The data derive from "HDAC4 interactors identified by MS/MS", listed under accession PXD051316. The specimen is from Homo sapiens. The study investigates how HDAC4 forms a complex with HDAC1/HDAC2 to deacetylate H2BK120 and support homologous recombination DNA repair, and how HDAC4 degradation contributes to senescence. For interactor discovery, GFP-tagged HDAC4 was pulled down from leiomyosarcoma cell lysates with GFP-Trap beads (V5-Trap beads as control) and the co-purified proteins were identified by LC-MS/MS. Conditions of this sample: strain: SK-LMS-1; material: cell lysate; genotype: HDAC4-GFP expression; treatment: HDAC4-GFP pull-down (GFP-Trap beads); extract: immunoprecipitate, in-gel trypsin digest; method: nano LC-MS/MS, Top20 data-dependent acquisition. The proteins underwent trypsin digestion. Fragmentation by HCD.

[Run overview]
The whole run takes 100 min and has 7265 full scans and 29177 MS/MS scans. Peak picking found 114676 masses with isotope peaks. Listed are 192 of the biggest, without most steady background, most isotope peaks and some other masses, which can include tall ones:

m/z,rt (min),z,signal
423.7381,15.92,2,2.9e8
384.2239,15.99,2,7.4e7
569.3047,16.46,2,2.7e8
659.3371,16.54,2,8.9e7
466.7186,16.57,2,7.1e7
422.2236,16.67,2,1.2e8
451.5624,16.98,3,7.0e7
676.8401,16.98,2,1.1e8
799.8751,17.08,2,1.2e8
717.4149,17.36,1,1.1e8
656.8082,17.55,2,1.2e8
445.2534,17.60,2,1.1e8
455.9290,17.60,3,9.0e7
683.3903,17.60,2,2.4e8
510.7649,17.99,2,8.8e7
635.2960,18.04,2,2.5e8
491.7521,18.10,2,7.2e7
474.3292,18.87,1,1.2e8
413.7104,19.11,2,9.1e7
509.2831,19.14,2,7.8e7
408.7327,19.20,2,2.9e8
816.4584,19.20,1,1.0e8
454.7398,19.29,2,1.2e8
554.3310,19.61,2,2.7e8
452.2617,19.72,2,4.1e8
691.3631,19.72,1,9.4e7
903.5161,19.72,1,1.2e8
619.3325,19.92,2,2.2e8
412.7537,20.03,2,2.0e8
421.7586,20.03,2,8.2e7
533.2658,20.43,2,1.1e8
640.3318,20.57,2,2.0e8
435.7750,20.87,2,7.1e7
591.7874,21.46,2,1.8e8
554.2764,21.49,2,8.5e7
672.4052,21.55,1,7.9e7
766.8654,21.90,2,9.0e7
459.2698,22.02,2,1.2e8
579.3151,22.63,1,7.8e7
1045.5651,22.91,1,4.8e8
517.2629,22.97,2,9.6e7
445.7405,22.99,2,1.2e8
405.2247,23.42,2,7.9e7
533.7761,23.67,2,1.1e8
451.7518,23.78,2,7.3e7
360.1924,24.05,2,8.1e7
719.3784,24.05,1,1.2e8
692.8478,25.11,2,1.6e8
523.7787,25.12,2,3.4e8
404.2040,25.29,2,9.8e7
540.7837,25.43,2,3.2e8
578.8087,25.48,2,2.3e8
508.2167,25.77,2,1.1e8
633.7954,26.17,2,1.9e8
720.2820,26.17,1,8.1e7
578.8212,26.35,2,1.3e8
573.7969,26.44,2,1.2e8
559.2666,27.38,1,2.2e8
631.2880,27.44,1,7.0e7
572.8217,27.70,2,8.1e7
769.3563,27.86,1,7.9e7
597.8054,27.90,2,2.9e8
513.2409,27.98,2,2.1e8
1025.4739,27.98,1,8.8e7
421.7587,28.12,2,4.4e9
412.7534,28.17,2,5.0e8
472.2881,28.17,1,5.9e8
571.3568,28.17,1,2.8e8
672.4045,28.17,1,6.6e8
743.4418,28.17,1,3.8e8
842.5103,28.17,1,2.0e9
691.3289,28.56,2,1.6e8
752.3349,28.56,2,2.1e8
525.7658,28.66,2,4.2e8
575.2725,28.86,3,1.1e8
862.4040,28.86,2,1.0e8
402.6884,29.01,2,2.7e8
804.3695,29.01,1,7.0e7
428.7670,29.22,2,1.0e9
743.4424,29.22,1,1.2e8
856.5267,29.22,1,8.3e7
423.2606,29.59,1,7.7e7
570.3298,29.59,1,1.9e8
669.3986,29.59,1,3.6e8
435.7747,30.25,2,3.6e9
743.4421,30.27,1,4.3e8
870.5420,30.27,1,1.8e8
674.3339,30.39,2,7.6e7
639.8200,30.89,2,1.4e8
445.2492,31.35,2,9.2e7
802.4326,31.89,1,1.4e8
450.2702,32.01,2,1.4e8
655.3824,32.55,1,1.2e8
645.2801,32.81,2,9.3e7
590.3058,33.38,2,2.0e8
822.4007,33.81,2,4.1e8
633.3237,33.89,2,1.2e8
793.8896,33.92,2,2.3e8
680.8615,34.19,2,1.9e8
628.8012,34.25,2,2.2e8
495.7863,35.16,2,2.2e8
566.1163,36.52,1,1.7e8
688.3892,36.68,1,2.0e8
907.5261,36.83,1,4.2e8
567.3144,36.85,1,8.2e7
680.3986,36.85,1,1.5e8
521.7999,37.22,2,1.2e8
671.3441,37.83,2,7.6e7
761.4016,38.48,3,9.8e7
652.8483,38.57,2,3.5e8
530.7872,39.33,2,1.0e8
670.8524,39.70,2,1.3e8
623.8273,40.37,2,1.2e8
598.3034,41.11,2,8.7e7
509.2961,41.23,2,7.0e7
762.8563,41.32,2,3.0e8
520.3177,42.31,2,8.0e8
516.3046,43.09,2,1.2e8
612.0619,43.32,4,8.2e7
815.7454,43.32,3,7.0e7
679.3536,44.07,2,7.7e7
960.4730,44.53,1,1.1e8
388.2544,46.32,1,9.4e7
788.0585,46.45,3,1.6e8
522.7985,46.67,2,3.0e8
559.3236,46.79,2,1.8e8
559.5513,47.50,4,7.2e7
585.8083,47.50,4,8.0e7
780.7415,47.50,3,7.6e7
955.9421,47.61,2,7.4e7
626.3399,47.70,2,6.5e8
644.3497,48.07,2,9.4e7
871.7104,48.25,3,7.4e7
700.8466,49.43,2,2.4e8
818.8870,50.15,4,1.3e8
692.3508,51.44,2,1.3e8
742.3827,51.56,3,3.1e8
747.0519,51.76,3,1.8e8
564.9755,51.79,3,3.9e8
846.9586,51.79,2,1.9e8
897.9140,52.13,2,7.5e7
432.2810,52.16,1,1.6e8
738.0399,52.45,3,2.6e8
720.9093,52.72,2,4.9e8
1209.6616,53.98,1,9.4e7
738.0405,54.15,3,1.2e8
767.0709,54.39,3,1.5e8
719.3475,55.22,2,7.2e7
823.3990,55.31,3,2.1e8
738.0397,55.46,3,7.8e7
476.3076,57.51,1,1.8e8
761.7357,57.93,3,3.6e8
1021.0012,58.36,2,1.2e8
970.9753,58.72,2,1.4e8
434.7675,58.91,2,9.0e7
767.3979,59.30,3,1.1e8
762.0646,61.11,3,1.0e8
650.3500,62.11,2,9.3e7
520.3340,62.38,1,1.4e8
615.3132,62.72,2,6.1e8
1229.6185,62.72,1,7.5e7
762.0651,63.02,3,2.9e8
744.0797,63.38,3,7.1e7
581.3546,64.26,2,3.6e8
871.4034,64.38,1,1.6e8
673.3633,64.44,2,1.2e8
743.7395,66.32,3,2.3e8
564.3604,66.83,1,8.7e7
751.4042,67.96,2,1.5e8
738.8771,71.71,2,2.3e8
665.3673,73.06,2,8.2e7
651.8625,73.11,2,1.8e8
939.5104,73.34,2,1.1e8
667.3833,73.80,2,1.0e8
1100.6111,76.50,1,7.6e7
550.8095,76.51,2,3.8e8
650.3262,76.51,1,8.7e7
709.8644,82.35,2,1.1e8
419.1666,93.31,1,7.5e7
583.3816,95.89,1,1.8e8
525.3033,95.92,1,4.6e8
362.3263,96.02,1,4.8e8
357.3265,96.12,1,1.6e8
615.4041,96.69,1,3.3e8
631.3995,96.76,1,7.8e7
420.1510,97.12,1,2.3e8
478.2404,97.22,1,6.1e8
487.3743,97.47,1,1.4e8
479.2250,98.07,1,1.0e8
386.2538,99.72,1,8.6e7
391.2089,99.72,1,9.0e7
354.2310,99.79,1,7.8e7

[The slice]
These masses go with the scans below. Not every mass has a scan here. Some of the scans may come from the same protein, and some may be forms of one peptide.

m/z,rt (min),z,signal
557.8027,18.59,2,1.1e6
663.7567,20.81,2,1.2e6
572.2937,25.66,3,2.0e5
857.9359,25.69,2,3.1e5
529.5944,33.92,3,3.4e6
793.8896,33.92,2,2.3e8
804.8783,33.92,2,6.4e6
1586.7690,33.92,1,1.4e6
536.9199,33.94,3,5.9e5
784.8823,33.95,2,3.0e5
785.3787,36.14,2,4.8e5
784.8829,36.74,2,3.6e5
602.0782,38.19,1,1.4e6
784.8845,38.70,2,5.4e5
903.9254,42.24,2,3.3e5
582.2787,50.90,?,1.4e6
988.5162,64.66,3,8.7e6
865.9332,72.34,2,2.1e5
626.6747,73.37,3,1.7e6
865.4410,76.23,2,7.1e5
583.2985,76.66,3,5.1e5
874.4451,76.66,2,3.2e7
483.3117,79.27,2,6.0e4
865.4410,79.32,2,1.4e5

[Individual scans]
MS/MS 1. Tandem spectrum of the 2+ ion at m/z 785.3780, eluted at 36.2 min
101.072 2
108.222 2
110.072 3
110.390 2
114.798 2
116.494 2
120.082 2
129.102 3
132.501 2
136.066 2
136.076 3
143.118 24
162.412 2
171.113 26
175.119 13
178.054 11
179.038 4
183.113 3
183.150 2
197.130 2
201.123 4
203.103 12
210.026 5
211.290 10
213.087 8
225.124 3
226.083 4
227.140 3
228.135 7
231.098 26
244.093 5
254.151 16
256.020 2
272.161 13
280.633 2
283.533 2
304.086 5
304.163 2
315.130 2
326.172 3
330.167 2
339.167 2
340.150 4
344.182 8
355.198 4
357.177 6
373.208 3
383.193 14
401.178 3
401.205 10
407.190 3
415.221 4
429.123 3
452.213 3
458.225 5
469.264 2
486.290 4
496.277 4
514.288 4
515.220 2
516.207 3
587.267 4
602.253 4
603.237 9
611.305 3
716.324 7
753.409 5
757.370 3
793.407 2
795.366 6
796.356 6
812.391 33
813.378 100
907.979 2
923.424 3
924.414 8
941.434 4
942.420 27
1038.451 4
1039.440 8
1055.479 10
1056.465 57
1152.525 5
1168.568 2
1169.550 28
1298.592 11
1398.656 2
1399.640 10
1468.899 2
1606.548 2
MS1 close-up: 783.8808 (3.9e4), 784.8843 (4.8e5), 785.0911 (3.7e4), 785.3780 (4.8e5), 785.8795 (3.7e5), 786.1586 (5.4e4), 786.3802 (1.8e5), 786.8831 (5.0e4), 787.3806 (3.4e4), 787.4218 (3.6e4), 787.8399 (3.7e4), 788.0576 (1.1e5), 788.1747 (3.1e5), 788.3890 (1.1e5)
Top hit: AVTELNEPLSN[-17.0265]EDR
Estimated probability: 75%
Source protein: 14-3-3 protein eta (YWHAH, Q04917), if the peptide is right
Annotation:
a2	143.118
b2	171.113
y1	175.119
internal VT-H2O	183.113
internal VT	201.123
internal TE-CO	203.103
internal TE-H2O	213.087
internal NE-H2O	226.083
internal LN	228.135
internal TE	231.098
internal NE	244.093
b3-H2O	254.151
b3	272.161
internal TEL-H2O	326.172
internal VTE	330.167
internal ELN-H2O	339.167
internal TEL	344.182
internal ELN	357.177
a4	373.208
b4-H2O	383.193
y3-H2O	401.178
b4	401.205
y7^2	407.190
internal TELN	458.225
a5	486.290
b5-H2O	496.277
b5	514.288
y4	516.207
y5	603.237
b6-NH3	611.305
y6	716.324
b7	757.370
y7-H2O	795.366
y7-NH3	796.356
y7	813.378
y8-H2O	924.414
y8	942.420
y9-H2O	1038.451
y9-NH3	1039.440
y9	1056.465
y10-NH3	1152.525
y10	1169.550
y11	1298.592
y12	1399.640

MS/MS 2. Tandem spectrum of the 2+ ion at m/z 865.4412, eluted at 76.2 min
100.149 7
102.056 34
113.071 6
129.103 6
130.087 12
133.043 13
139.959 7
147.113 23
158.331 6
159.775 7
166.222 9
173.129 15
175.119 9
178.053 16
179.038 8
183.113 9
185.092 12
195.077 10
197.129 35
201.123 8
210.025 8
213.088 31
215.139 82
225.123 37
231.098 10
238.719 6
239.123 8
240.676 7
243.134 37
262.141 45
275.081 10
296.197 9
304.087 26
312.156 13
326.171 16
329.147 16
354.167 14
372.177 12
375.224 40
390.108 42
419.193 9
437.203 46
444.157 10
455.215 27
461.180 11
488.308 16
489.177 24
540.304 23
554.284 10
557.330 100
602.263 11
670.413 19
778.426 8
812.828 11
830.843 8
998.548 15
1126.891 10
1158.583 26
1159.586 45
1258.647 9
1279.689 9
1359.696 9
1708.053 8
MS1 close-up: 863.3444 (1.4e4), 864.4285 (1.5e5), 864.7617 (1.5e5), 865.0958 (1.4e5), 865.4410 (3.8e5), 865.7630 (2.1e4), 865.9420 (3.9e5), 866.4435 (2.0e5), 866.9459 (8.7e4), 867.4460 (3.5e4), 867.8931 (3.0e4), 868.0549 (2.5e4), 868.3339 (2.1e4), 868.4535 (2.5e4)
Top hit: ELETVC[+57.0215]NDVLS[-18.0106]LLDK
Estimated probability: 90%
Source protein: 14-3-3 protein eta (YWHAH, Q04917)
Annotation:
a1	102.056
y1-H2O	129.103
y1-NH3	130.087
imm. C(cam)	133.043
y1	147.113
internal TV-CO	173.129
internal LS[-18.0106]	183.113
internal TV	201.123
internal ET-H2O	213.088
a2	215.139
b2-H2O	225.123
internal ET	231.098
b2	243.134
y2	262.141
internal C[+57.0215]N	275.081
internal LS[-18.0106]L	296.197
internal NDV	329.147
b3-H2O	354.167
b3	372.177
y3	375.224
internal C[+57.0215]ND	390.108
b4-H2O	455.215
y4	488.308
internal VC[+57.0215]ND	489.177
y5-NH3	540.304
b5-H2O	554.284
y5	557.330
y6	670.413
y9	998.548
y10	1158.583

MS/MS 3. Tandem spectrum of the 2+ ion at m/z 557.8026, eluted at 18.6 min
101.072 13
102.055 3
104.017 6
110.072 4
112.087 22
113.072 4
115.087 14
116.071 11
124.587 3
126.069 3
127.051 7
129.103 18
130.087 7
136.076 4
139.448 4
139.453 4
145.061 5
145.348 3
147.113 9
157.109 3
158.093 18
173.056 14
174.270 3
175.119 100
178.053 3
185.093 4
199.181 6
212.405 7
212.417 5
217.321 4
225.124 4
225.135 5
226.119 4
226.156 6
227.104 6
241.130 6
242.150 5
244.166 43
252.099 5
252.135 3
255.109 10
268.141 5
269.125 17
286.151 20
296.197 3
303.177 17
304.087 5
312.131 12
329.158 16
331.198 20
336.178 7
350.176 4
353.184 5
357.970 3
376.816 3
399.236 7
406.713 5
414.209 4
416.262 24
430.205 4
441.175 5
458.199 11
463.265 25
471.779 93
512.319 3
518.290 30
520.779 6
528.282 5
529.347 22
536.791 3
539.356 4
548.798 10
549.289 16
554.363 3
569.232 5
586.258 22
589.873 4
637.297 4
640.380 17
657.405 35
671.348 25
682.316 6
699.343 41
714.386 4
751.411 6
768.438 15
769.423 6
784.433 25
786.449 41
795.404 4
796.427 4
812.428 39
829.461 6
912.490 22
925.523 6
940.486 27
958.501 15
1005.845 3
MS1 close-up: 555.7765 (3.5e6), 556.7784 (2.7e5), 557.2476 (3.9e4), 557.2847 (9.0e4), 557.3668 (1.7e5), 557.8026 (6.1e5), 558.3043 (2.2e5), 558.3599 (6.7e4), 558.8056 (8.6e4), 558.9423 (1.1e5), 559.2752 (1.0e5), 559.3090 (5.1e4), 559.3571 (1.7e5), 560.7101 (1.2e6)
Top hit: GDREQLLQR
Estimated probability: 99%
Source protein: 14-3-3 protein eta (YWHAH, Q04917)
Annotation:
imm. Q	101.072
imm. E	102.055
imm. R-NH3	112.087
a2	145.061
y1-H2O	157.109
y1-NH3	158.093
b2	173.056
y1	175.119
internal QL	242.150
y2-NH3	286.151
y2	303.177
b3-NH3	312.131
b3	329.158
b6^2	350.176
y3-NH3	399.236
b7^2	406.713
internal REQ	414.209
y3	416.262
a4	430.205
b4-NH3	441.175
b4	458.199
y7-NH3^2	463.265
y7^2	471.779
y4-NH3	512.319
y8-NH3^2	520.779
y4	529.347
parent-H2O^2	548.798
parent-NH3^2	549.289
b5-NH3	569.232
b5	586.258
y5-NH3	640.380
y5	657.405
a6	671.348
b6-NH3	682.316
b6	699.343
y6-H2O	768.438
y6-NH3	769.423
a7	784.433
y6	786.449
b7-NH3	795.404
b7	812.428
a8	912.490
y7-NH3	925.523
b8	940.486

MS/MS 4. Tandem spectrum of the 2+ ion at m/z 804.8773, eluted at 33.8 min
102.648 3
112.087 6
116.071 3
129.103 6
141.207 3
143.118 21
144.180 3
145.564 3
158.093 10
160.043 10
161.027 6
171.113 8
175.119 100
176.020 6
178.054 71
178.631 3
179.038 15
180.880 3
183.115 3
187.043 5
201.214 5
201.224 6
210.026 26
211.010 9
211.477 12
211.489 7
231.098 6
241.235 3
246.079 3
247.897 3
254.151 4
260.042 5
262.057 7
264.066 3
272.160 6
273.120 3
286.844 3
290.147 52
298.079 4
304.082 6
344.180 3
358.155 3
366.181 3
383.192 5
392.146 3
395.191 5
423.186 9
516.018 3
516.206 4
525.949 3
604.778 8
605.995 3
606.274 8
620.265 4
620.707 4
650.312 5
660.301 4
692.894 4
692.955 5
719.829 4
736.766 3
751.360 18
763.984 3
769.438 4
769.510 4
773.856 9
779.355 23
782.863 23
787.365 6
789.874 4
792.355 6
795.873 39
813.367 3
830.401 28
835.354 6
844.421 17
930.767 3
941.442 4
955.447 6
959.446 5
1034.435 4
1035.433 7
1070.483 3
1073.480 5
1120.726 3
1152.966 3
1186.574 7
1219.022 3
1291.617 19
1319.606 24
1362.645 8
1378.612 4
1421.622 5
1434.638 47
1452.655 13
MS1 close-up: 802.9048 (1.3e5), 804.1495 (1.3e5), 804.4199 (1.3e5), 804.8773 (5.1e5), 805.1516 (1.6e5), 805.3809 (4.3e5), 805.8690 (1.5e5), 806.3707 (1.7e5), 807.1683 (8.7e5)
Top hit: AVTELNEPLSNEDR, carrying a sodium ion in place of a proton (+21.982 Da) at an undetermined site
Estimated probability: 90%
Source protein: 14-3-3 protein eta (YWHAH, Q04917)
Annotation:
imm. R-NH3	112.087
a2	143.118
y1-NH3	158.093
b2	171.113
y1	175.119
b3-H2O	254.151
b3	272.160
y2-NH3	273.120
y2	290.147
a4	395.191
b4	423.186
y4-NH3	516.206
y5	620.265
b6	650.312
y11-H2O^2	660.301
y12^2	719.829
a7	751.360
b7	779.355
parent-H2O^2	795.873
y7-NH3	813.367
y7	830.401
y8-H2O	941.442
y8	959.446
y9	1073.480
y10	1186.574
a12	1291.617
b12	1319.606
y12-NH3	1421.622
b13	1434.638

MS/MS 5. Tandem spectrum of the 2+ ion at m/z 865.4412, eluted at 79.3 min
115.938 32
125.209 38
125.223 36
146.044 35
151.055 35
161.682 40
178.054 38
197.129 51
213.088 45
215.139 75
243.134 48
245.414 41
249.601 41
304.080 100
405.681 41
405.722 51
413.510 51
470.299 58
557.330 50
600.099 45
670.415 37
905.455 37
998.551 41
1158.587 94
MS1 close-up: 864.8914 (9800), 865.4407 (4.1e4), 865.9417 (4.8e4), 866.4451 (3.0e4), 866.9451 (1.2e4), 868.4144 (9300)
Top hit: ELETVC[+57.0215]NDVLSLLD[-18.0106]K
Estimated probability: 35%
Source protein: 14-3-3 protein eta (YWHAH, Q04917), if the peptide is right
Annotation:
a2	215.139
b2	243.134
y4	470.299
y5	557.330
y6	670.415
y9	998.551
y10	1158.587

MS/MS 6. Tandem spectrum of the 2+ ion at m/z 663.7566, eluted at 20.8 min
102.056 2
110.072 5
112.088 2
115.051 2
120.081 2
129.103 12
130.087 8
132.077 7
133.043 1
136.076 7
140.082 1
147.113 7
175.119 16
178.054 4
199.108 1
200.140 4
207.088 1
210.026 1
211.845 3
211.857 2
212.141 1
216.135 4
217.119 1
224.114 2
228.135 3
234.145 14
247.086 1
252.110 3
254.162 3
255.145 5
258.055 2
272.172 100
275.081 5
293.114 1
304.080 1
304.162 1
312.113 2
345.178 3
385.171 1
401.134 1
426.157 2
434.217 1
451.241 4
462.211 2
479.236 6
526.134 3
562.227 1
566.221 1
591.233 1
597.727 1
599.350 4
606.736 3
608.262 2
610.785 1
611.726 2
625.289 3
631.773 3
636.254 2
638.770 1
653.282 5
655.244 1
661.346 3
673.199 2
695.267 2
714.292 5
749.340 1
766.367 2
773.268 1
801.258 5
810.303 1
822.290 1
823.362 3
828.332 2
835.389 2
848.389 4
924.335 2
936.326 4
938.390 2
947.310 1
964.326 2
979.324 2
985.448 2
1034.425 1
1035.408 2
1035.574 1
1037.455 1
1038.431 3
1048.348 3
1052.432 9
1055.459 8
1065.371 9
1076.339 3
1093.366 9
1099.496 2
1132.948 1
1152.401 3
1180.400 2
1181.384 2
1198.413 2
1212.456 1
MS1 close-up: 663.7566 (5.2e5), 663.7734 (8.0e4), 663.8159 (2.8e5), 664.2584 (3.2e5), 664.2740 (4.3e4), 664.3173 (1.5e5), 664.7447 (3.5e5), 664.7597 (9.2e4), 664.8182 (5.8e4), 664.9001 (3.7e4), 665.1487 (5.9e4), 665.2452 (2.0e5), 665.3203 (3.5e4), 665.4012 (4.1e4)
Top hit: NC[+57.0215]NDFQYESK with a sodium ion in place of a proton (+21.982 Da) (unlocalised)
Estimated probability: 90%
Source protein: 14-3-3 protein eta (YWHAH, Q04917)
Annotation:
imm. E	102.056
imm. F	120.081
y1-H2O	129.103
y1-NH3	130.087
imm. C(cam)	133.043
imm. Y	136.076
y1	147.113
y2-H2O	216.135
y2-NH3	217.119
y2	234.145
a2	247.086
b2-NH3	258.055
b2	275.081
y3-H2O	345.178
b4	526.134
y9-H2O^2	597.727
y9^2	606.736
parent-NH3^2	655.244
b5	673.199
a6	773.268
b6	801.258
a7	936.326
y7	938.390
b7	964.326
y8-H2O	1034.425
y8-NH3	1035.408
y8	1052.432
a8	1065.371
b8-NH3	1076.339
b8	1093.366
a9	1152.401
b9	1180.400
y9	1212.456

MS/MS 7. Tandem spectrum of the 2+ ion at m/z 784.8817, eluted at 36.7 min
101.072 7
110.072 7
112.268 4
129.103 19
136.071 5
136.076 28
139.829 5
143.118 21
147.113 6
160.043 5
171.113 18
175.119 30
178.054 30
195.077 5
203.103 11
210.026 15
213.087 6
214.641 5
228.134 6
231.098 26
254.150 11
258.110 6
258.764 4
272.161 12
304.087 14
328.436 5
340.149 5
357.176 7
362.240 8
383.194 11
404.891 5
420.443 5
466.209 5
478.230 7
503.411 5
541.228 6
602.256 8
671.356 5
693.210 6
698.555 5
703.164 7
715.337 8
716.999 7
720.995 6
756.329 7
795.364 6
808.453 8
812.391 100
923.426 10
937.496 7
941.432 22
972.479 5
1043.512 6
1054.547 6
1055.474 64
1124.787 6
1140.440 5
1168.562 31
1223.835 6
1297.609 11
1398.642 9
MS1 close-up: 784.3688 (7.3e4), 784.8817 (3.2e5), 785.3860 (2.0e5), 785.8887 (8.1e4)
Top hit: AVTELNEPLSNED[-18.0106]R
Estimated probability: 35%
Not ruled out: AVTELNEPLSNE[-18.0106]DR (30%); AVTELNEPLS[-18.0106]NEDR (25%)
Too few site-determining ions to place the modification firmly.
Source protein: 14-3-3 protein eta (YWHAH, Q04917)
Annotation for the first candidate:
a2	143.118
b2	171.113
y1	175.119
internal TE-CO	203.103
internal TE-H2O	213.087
internal LN	228.134
internal TE	231.098
b3-H2O	254.150
b3	272.161
internal ELN	357.176
b4-H2O	383.194
y5	602.256
y6	715.337
y7-NH3	795.364
y7	812.391
y8-H2O	923.426
y8	941.432
b10	1054.547
y9	1055.474
y12	1398.642

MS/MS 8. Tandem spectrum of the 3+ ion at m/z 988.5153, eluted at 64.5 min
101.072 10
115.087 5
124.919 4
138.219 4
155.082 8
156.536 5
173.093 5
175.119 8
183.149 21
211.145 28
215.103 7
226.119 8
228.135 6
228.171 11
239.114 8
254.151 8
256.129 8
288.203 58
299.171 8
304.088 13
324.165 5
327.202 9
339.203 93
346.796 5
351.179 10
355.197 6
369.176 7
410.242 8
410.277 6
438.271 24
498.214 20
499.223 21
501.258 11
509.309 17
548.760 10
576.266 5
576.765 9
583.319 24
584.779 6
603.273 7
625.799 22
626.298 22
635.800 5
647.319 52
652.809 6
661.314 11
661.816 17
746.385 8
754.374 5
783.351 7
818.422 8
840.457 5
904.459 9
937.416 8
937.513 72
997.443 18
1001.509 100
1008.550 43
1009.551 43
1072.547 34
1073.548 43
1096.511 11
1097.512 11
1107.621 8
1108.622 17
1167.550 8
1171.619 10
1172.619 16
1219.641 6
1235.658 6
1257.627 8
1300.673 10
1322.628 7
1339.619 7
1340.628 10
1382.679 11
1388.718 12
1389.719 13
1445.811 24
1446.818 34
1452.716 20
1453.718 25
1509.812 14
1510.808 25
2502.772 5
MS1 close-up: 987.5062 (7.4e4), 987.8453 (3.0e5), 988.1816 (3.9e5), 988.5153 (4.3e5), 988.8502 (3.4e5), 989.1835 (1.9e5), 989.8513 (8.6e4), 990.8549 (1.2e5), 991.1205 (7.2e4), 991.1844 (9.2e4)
Top hit: NLAMGVN[+0.9840]LTSMSKILKC[+57.0215]AGNEDIITLR
Estimated probability: 25%
Not ruled out: LLQESGNGFVRHNVGHLSRIYPAGWR (15%)
Source protein: Proliferating cell nuclear antigen (PCNA, P12004), if the peptide is right
Annotation for the first candidate:
y1	175.119
b2	228.135
y2	288.203
b3	299.171
y12	1389.719

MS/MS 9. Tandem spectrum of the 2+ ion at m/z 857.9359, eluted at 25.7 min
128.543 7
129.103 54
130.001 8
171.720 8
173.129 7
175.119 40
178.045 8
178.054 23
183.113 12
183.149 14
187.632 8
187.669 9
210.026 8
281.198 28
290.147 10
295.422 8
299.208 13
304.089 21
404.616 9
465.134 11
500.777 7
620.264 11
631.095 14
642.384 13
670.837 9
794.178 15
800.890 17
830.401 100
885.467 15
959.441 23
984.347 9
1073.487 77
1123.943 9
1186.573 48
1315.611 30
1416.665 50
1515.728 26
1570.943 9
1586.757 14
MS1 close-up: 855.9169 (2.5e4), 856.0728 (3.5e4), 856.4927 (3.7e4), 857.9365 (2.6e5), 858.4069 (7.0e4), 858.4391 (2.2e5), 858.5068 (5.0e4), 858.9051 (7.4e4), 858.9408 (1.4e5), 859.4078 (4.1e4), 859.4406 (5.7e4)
Compared with scan 4, the neutral mass is about 106.12 Da heavier. Recurring here: scan 4's y1, y2, y5, y7, y8, y9 and y10. Moved by the same mass: that scan's b7 to 885.467 (b8 here).
Top hit: KAVTELNEPLSNEDR
Estimated probability: 99%
Source protein: 14-3-3 protein eta (YWHAH, Q04917)
Annotation:
y1	175.119
b2-NH3	183.113
b3-H2O	281.198
y2	290.147
b3	299.208
y5	620.264
b6	642.384
y7	830.401
b8	885.467
y8	959.441
y9	1073.487
y10	1186.573
y11	1315.611
y12	1416.665
y13	1515.728
y14	1586.757

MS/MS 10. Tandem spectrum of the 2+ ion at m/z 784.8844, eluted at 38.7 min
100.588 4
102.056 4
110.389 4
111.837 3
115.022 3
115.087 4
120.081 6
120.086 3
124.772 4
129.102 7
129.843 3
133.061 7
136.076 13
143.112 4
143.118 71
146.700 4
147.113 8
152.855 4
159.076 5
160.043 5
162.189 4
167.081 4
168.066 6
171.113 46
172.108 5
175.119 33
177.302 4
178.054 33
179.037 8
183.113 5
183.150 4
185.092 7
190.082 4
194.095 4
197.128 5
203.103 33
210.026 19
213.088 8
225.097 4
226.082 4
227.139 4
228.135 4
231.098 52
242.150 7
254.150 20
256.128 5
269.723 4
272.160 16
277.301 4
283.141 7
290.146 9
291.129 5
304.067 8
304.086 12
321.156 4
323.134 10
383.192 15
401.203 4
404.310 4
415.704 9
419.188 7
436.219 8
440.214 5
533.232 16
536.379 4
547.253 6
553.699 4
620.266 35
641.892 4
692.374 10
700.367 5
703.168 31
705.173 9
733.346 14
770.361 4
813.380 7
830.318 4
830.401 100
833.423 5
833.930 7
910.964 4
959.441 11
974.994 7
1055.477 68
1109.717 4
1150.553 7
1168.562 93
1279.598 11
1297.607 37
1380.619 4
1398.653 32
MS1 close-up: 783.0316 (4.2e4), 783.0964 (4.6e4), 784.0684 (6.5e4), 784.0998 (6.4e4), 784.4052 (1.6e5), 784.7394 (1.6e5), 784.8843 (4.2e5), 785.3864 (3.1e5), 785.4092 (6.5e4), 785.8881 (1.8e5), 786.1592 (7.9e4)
Top hit: AVTELNE[-18.0106]PLSNEDR
Estimated probability: 50%
Source protein: 14-3-3 protein eta (YWHAH, Q04917), if the peptide is right
Annotation:
imm. E	102.056
a2	143.118
b2	171.113
y1	175.119
internal TE-CO	203.103
internal TE-H2O	213.088
internal NE[-18.0106]	226.082
internal LN	228.135
internal TE	231.098
b3-H2O	254.150
b3	272.160
y2	290.146
internal NE[-18.0106]P	323.134
b4-H2O	383.192
b4	401.203
y7^2	415.704
y3	419.188
internal LNE[-18.0106]P	436.219
y4	533.232
y5	620.266
y6	733.346
y7-NH3	813.380
y7	830.401
y9	1055.477
y10	1168.562
y11	1297.607
y12	1398.653

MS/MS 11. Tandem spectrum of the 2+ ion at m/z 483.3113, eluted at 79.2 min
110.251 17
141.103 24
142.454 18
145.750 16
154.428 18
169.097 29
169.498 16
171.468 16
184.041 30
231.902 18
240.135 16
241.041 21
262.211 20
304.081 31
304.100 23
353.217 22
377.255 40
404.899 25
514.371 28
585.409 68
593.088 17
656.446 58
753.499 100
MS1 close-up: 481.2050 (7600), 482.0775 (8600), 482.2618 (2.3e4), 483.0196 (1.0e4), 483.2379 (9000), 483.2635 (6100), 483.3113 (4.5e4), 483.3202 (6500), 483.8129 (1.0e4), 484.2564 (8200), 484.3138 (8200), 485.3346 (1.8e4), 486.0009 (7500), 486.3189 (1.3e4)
Top hit: [+42.0106]-AVPAALILR
Estimated probability: 99%
Source protein: COMM domain-containing protein 10 (COMMD10, Q9Y6G5)
Annotation:
internal PA-CO	141.103
internal PA	169.097
internal PAA	240.135
internal PAAL	353.217
y7^2	377.255
y4	514.371
y5	585.409
y6	656.446
y7	753.499

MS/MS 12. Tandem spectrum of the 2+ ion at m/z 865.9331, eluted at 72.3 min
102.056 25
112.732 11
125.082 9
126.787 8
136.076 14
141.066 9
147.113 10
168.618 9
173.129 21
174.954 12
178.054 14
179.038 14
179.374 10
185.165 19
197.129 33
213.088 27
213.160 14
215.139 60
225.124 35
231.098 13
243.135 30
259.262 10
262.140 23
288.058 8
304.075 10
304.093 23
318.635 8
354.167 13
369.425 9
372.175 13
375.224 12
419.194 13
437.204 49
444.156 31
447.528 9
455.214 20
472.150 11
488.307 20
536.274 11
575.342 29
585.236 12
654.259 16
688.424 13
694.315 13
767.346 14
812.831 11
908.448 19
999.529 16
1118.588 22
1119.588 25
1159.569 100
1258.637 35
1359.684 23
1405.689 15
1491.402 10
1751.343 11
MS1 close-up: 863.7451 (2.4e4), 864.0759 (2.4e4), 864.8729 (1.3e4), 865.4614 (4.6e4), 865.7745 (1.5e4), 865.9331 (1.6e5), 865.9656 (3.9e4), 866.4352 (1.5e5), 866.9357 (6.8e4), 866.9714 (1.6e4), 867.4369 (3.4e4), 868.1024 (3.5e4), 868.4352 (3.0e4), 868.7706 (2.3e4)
Relative to scan 2, the neutral mass is about 0.98 Da heavier. The peaks in common include that scan's b2, b3, y1, y2, y3 and y4. Moved by the same mass: that scan's y9 to 999.529, y10 to 1159.569.
Top hit: ELETVC[+57.0215]N[-17.0265]DVLSLLDK
Estimated probability: 70%
Source protein: 14-3-3 protein eta (YWHAH, Q04917), if the peptide is right
Annotation:
a1	102.056
y1	147.113
internal VL-CO	185.165
internal ET-H2O	213.088
internal VL	213.160
a2	215.139
b2-H2O	225.124
internal ET	231.098
b2	243.135
y2	262.140
b3-H2O	354.167
b3	372.175
y3	375.224
b4-H2O	455.214
internal VC[+57.0215]N[-17.0265]D	472.150
y4	488.307
y5	575.342
y6	688.424
y9	999.529
y10	1159.569
y11	1258.637
y12	1359.684

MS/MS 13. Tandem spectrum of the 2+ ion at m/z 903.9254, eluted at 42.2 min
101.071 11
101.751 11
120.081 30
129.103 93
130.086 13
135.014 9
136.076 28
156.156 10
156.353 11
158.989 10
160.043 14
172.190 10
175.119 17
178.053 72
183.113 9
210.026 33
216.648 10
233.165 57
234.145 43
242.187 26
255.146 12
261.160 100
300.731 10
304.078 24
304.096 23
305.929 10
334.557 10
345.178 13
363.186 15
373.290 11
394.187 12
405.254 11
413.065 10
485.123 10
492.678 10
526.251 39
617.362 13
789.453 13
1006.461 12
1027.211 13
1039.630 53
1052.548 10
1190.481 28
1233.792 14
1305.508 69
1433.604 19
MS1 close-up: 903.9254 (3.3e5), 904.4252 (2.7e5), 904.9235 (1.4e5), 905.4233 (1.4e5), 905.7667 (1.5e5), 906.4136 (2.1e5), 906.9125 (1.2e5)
Top hit: FLIKN[+0.9840]C[+57.0215]NDFQYESK
Estimated probability: 99%
Source protein: 14-3-3 protein eta (YWHAH, Q04917)
Annotation:
imm. Q	101.071
imm. F	120.081
y1-H2O	129.103
y1-NH3	130.086
imm. Y	136.076
a2	233.165
y2	234.145
internal IK	242.187
b2	261.160
y3-H2O	345.178
y3	363.186
y4	526.251
b5	617.362
b8	1006.461
y9	1190.481
y10	1305.508
y11	1433.604

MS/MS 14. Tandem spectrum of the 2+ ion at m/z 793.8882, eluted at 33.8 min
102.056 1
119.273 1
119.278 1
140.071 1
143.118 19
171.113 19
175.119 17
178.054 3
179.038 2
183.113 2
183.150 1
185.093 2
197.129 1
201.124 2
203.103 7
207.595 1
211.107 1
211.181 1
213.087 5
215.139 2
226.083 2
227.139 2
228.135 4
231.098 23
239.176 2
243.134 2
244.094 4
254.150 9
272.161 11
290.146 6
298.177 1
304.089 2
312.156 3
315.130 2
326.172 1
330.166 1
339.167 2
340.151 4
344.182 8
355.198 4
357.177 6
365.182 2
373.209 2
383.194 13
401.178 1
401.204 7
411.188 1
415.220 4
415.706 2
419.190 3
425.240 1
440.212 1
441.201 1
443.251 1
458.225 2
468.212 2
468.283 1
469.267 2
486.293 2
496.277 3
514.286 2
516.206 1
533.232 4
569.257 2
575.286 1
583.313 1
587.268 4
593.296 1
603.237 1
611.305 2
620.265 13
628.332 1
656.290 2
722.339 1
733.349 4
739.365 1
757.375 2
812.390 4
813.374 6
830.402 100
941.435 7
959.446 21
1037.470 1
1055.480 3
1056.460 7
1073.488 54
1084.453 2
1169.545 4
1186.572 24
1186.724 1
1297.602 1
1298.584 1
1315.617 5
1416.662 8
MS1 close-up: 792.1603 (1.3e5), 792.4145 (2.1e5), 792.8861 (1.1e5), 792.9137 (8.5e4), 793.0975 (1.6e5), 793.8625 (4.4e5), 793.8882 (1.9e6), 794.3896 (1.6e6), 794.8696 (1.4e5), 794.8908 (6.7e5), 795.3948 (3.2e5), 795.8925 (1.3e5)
Compared with scan 4, the neutral mass is about 21.98 Da lighter. The peaks in common include that scan's b3, y1, y2, y5, y7, y8, y9 and y10. Shifted by that mass: scan 4's b4 to 401.204, b6 to 628.332, b7 to 757.375.
Top hit: AVTELNEPLSNEDR
Estimated probability: 99%
Source protein: 14-3-3 protein eta (YWHAH, Q04917)
Annotation:
imm. E	102.056
a2	143.118
b2	171.113
y1	175.119
internal VT-H2O	183.113
internal VT	201.124
internal TE-CO	203.103
internal TE-H2O	213.087
internal EL-CO	215.139
internal NE-H2O	226.083
internal LN	228.135
internal TE	231.098
internal EL	243.134
internal NE	244.094
b3-H2O	254.150
b3	272.161
y2	290.146
internal PLS	298.177
internal VTE-H2O	312.156
internal TEL-H2O	326.172
internal VTE	330.166
internal ELN-H2O	339.167
internal TEL	344.182
internal ELN	357.177
a4	373.209
b4-H2O	383.194
y3-H2O	401.178
b4	401.204
y7^2	415.706
y3	419.190
internal VTEL	443.251
internal TELN	458.225
a5	486.293
b5-H2O	496.277
b5	514.286
y4-NH3	516.206
y4	533.232
y5-NH3	603.237
b6-NH3	611.305
y5	620.265
b6	628.332
internal PLSNED	656.290
y6	733.349
b7-H2O	739.365
b7	757.375
y7-H2O	812.390
y7-NH3	813.374
y7	830.402
y8-H2O	941.435
y8	959.446
y9-H2O	1055.480
y9-NH3	1056.460
y9	1073.488
y10-NH3	1169.545
y10	1186.572
y11-NH3	1298.584
y11	1315.617
y12	1416.662

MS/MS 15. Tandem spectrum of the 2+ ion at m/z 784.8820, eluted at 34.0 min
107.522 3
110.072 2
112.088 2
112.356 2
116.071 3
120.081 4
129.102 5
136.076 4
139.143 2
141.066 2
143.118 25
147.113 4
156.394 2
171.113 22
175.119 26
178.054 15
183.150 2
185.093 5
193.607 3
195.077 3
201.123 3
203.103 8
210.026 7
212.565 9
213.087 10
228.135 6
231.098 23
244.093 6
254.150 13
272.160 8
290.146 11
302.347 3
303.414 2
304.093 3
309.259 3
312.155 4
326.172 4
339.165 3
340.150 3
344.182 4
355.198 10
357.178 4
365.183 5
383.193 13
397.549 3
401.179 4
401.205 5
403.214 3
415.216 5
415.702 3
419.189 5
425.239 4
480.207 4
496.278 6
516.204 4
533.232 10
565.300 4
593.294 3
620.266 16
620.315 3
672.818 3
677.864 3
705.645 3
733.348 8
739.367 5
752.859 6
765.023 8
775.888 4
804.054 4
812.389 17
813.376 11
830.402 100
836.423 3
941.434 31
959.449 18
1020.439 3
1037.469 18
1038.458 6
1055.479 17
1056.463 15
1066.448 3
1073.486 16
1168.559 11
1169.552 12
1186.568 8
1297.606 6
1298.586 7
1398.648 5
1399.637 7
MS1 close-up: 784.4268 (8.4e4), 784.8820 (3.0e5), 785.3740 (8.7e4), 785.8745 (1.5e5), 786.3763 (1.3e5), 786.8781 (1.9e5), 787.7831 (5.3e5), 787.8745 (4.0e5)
Against scan 14, the neutral mass is about 18.01 Da lighter. Recurring here: scan 14's y4, y5, y6, y7, y7^2, y8, y9 and y10. Moved by the same mass: scan 14's b4 to 383.193, b5 to 496.278, b7 to 739.367, y11 to 1297.606, y12 to 1398.648.
Top hit: AVTE[-18.0106]LNEPLSNEDR
Estimated probability: 90%
Source protein: 14-3-3 protein eta (YWHAH, Q04917)
Annotation:
imm. R-NH3	112.088
a2	143.118
b2	171.113
y1	175.119
internal TE[-18.0106]-CO	185.093
internal TE[-18.0106]-H2O	195.077
internal VT	201.123
internal TE[-18.0106]	213.087
internal LN	228.135
internal NE	244.093
b3-H2O	254.150
b3	272.160
y2	290.146
internal VTE[-18.0106]	312.155
internal TE[-18.0106]L	326.172
internal E[-18.0106]LN	339.165
a4	355.198
internal LNE	357.178
b4-H2O	365.183
b4	383.193
y3-H2O	401.179
y7^2	415.702
y3	419.189
internal VTE[-18.0106]L	425.239
b5	496.278
y4-NH3	516.204
y4	533.232
b6-NH3	593.294
y5	620.266
y6	733.348
b7	739.367
y7-H2O	812.389
y7-NH3	813.376
y7	830.402
b8	836.423
y8-H2O	941.434
y8	959.449
y9-H2O	1055.479
y9-NH3	1056.463
y9	1073.486
y10-H2O	1168.559
y10-NH3	1169.552
y10	1186.568
y11	1297.606
y12	1398.648

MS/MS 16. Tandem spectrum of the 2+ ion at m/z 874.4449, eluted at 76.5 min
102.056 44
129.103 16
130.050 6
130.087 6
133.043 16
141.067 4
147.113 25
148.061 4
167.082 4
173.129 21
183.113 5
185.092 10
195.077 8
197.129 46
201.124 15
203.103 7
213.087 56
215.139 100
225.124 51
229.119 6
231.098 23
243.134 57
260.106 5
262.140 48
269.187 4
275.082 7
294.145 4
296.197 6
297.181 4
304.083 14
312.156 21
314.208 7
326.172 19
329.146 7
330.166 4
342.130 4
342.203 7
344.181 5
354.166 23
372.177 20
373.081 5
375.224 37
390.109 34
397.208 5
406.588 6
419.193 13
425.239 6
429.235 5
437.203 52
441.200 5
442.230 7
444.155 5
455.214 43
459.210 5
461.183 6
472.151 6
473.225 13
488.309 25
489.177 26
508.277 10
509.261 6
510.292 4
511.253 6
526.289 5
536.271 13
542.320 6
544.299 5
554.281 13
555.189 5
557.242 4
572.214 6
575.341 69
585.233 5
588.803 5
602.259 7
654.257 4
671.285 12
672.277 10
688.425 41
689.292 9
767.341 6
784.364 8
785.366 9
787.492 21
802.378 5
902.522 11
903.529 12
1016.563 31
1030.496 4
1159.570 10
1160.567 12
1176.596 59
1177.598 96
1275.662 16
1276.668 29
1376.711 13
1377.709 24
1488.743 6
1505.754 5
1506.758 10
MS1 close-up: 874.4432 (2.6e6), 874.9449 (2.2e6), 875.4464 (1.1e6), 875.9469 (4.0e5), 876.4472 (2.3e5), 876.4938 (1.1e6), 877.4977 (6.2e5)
Relative to scan 2, the neutral mass is about 18.01 Da heavier. The peaks in common include scan 2's b2, b3, y1, y2, y3 and y4. Shifted by that mass: that scan's y5 to 575.341, y6 to 688.425, y9 to 1016.563, y10 to 1176.596.
Top hit: ELETVC[+57.0215]NDVLSLLDK
Estimated probability: 99%
Source protein: 14-3-3 protein eta (YWHAH, Q04917)
Annotation:
a1	102.056
y1-H2O	129.103
y1-NH3	130.087
imm. C(cam)	133.043
y1	147.113
internal TV-CO	173.129
internal TV-H2O	183.113
internal TV	201.124
internal ET-CO	203.103
internal ET-H2O	213.087
a2	215.139
b2-H2O	225.124
internal LD	229.119
internal ET	231.098
b2	243.134
internal VC[+57.0215]	260.106
y2	262.140
internal C[+57.0215]N	275.082
internal LSL-H2O	296.197
internal ETV-H2O	312.156
internal LSL	314.208
internal NDV	329.146
internal ETV	330.166
internal LLD	342.203
a3	344.181
b3-H2O	354.166
b3	372.177
y3	375.224
internal C[+57.0215]ND	390.109
internal SLLD	429.235
internal NDVL	442.230
b4-H2O	455.214
b4	473.225
y4	488.309
internal VC[+57.0215]ND	489.177
b5-H2O	554.281
y5	575.341
y10^2	588.803
y6	688.425
y7	787.492
y8	902.522
y8+i	903.529
y9	1016.563
y10-NH3	1159.570
y10-NH3+i	1160.567
y10	1176.596
y11	1275.662
y12	1376.711
y13	1505.754

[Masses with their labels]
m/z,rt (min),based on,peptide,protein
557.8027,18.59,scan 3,GDREQLLQR,YWHAH
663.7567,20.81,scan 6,NC[+57.0215]NDFQYESK + a sodium ion in place of a proton (+21.982 Da) (site open),YWHAH
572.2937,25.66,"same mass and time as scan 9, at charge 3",KAVTELNEPLSNEDR,YWHAH
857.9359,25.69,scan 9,KAVTELNEPLSNEDR,YWHAH
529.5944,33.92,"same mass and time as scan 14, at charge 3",AVTELNEPLSNEDR,YWHAH
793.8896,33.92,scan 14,AVTELNEPLSNEDR,YWHAH
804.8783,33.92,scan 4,"AVTELNEPLSNEDR and a sodium ion in place of a proton (+21.982 Da), position not fixed by the fragments",YWHAH
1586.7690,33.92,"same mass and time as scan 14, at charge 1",AVTELNEPLSNEDR,YWHAH
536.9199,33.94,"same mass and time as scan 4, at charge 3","AVTELNEPLSNEDR plus a sodium ion in place of a proton (+21.982 Da), site not determined",YWHAH
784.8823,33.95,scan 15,AVTE[-18.0106]LNEPLSNEDR,YWHAH
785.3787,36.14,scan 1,AVTELNEPLSN[-17.0265]EDR (uncertain),"YWHAH, if the peptide is right"
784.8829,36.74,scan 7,AVTELNEPLSNED[-18.0106]R (site uncertain),YWHAH
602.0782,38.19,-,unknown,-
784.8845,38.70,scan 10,AVTELNE[-18.0106]PLSNEDR (only a guess),"YWHAH, if the peptide is right"
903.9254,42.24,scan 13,FLIKN[+0.9840]C[+57.0215]NDFQYESK,YWHAH
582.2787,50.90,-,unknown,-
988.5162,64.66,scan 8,NLAMGVN[+0.9840]LTSMSKILKC[+57.0215]AGNEDIITLR (only a guess),"PCNA, if the peptide is right"
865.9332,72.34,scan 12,ELETVC[+57.0215]N[-17.0265]DVLSLLDK (uncertain),"YWHAH, if the peptide is right"
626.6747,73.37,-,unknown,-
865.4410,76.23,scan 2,ELETVC[+57.0215]NDVLS[-18.0106]LLDK,YWHAH
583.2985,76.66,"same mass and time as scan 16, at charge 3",ELETVC[+57.0215]NDVLSLLDK,YWHAH
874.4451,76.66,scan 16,ELETVC[+57.0215]NDVLSLLDK,YWHAH
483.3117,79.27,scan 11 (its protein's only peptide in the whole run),[+42.0106]-AVPAALILR,COMMD10 (rests on one peptide)
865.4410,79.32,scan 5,ELETVC[+57.0215]NDVLSLLD[-18.0106]K (only a guess),"YWHAH, if the peptide is right"

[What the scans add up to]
- Scans 2, 3, 4, 6, 7, 9, 13, 14, 15 and 16: 6 peptides of 14-3-3 protein eta (YWHAH, Q04917). These scans cover residues 2-10, 28-42 and 92-120 of its 246 residues. Scans 1, 5, 10 and 12 may belong here too.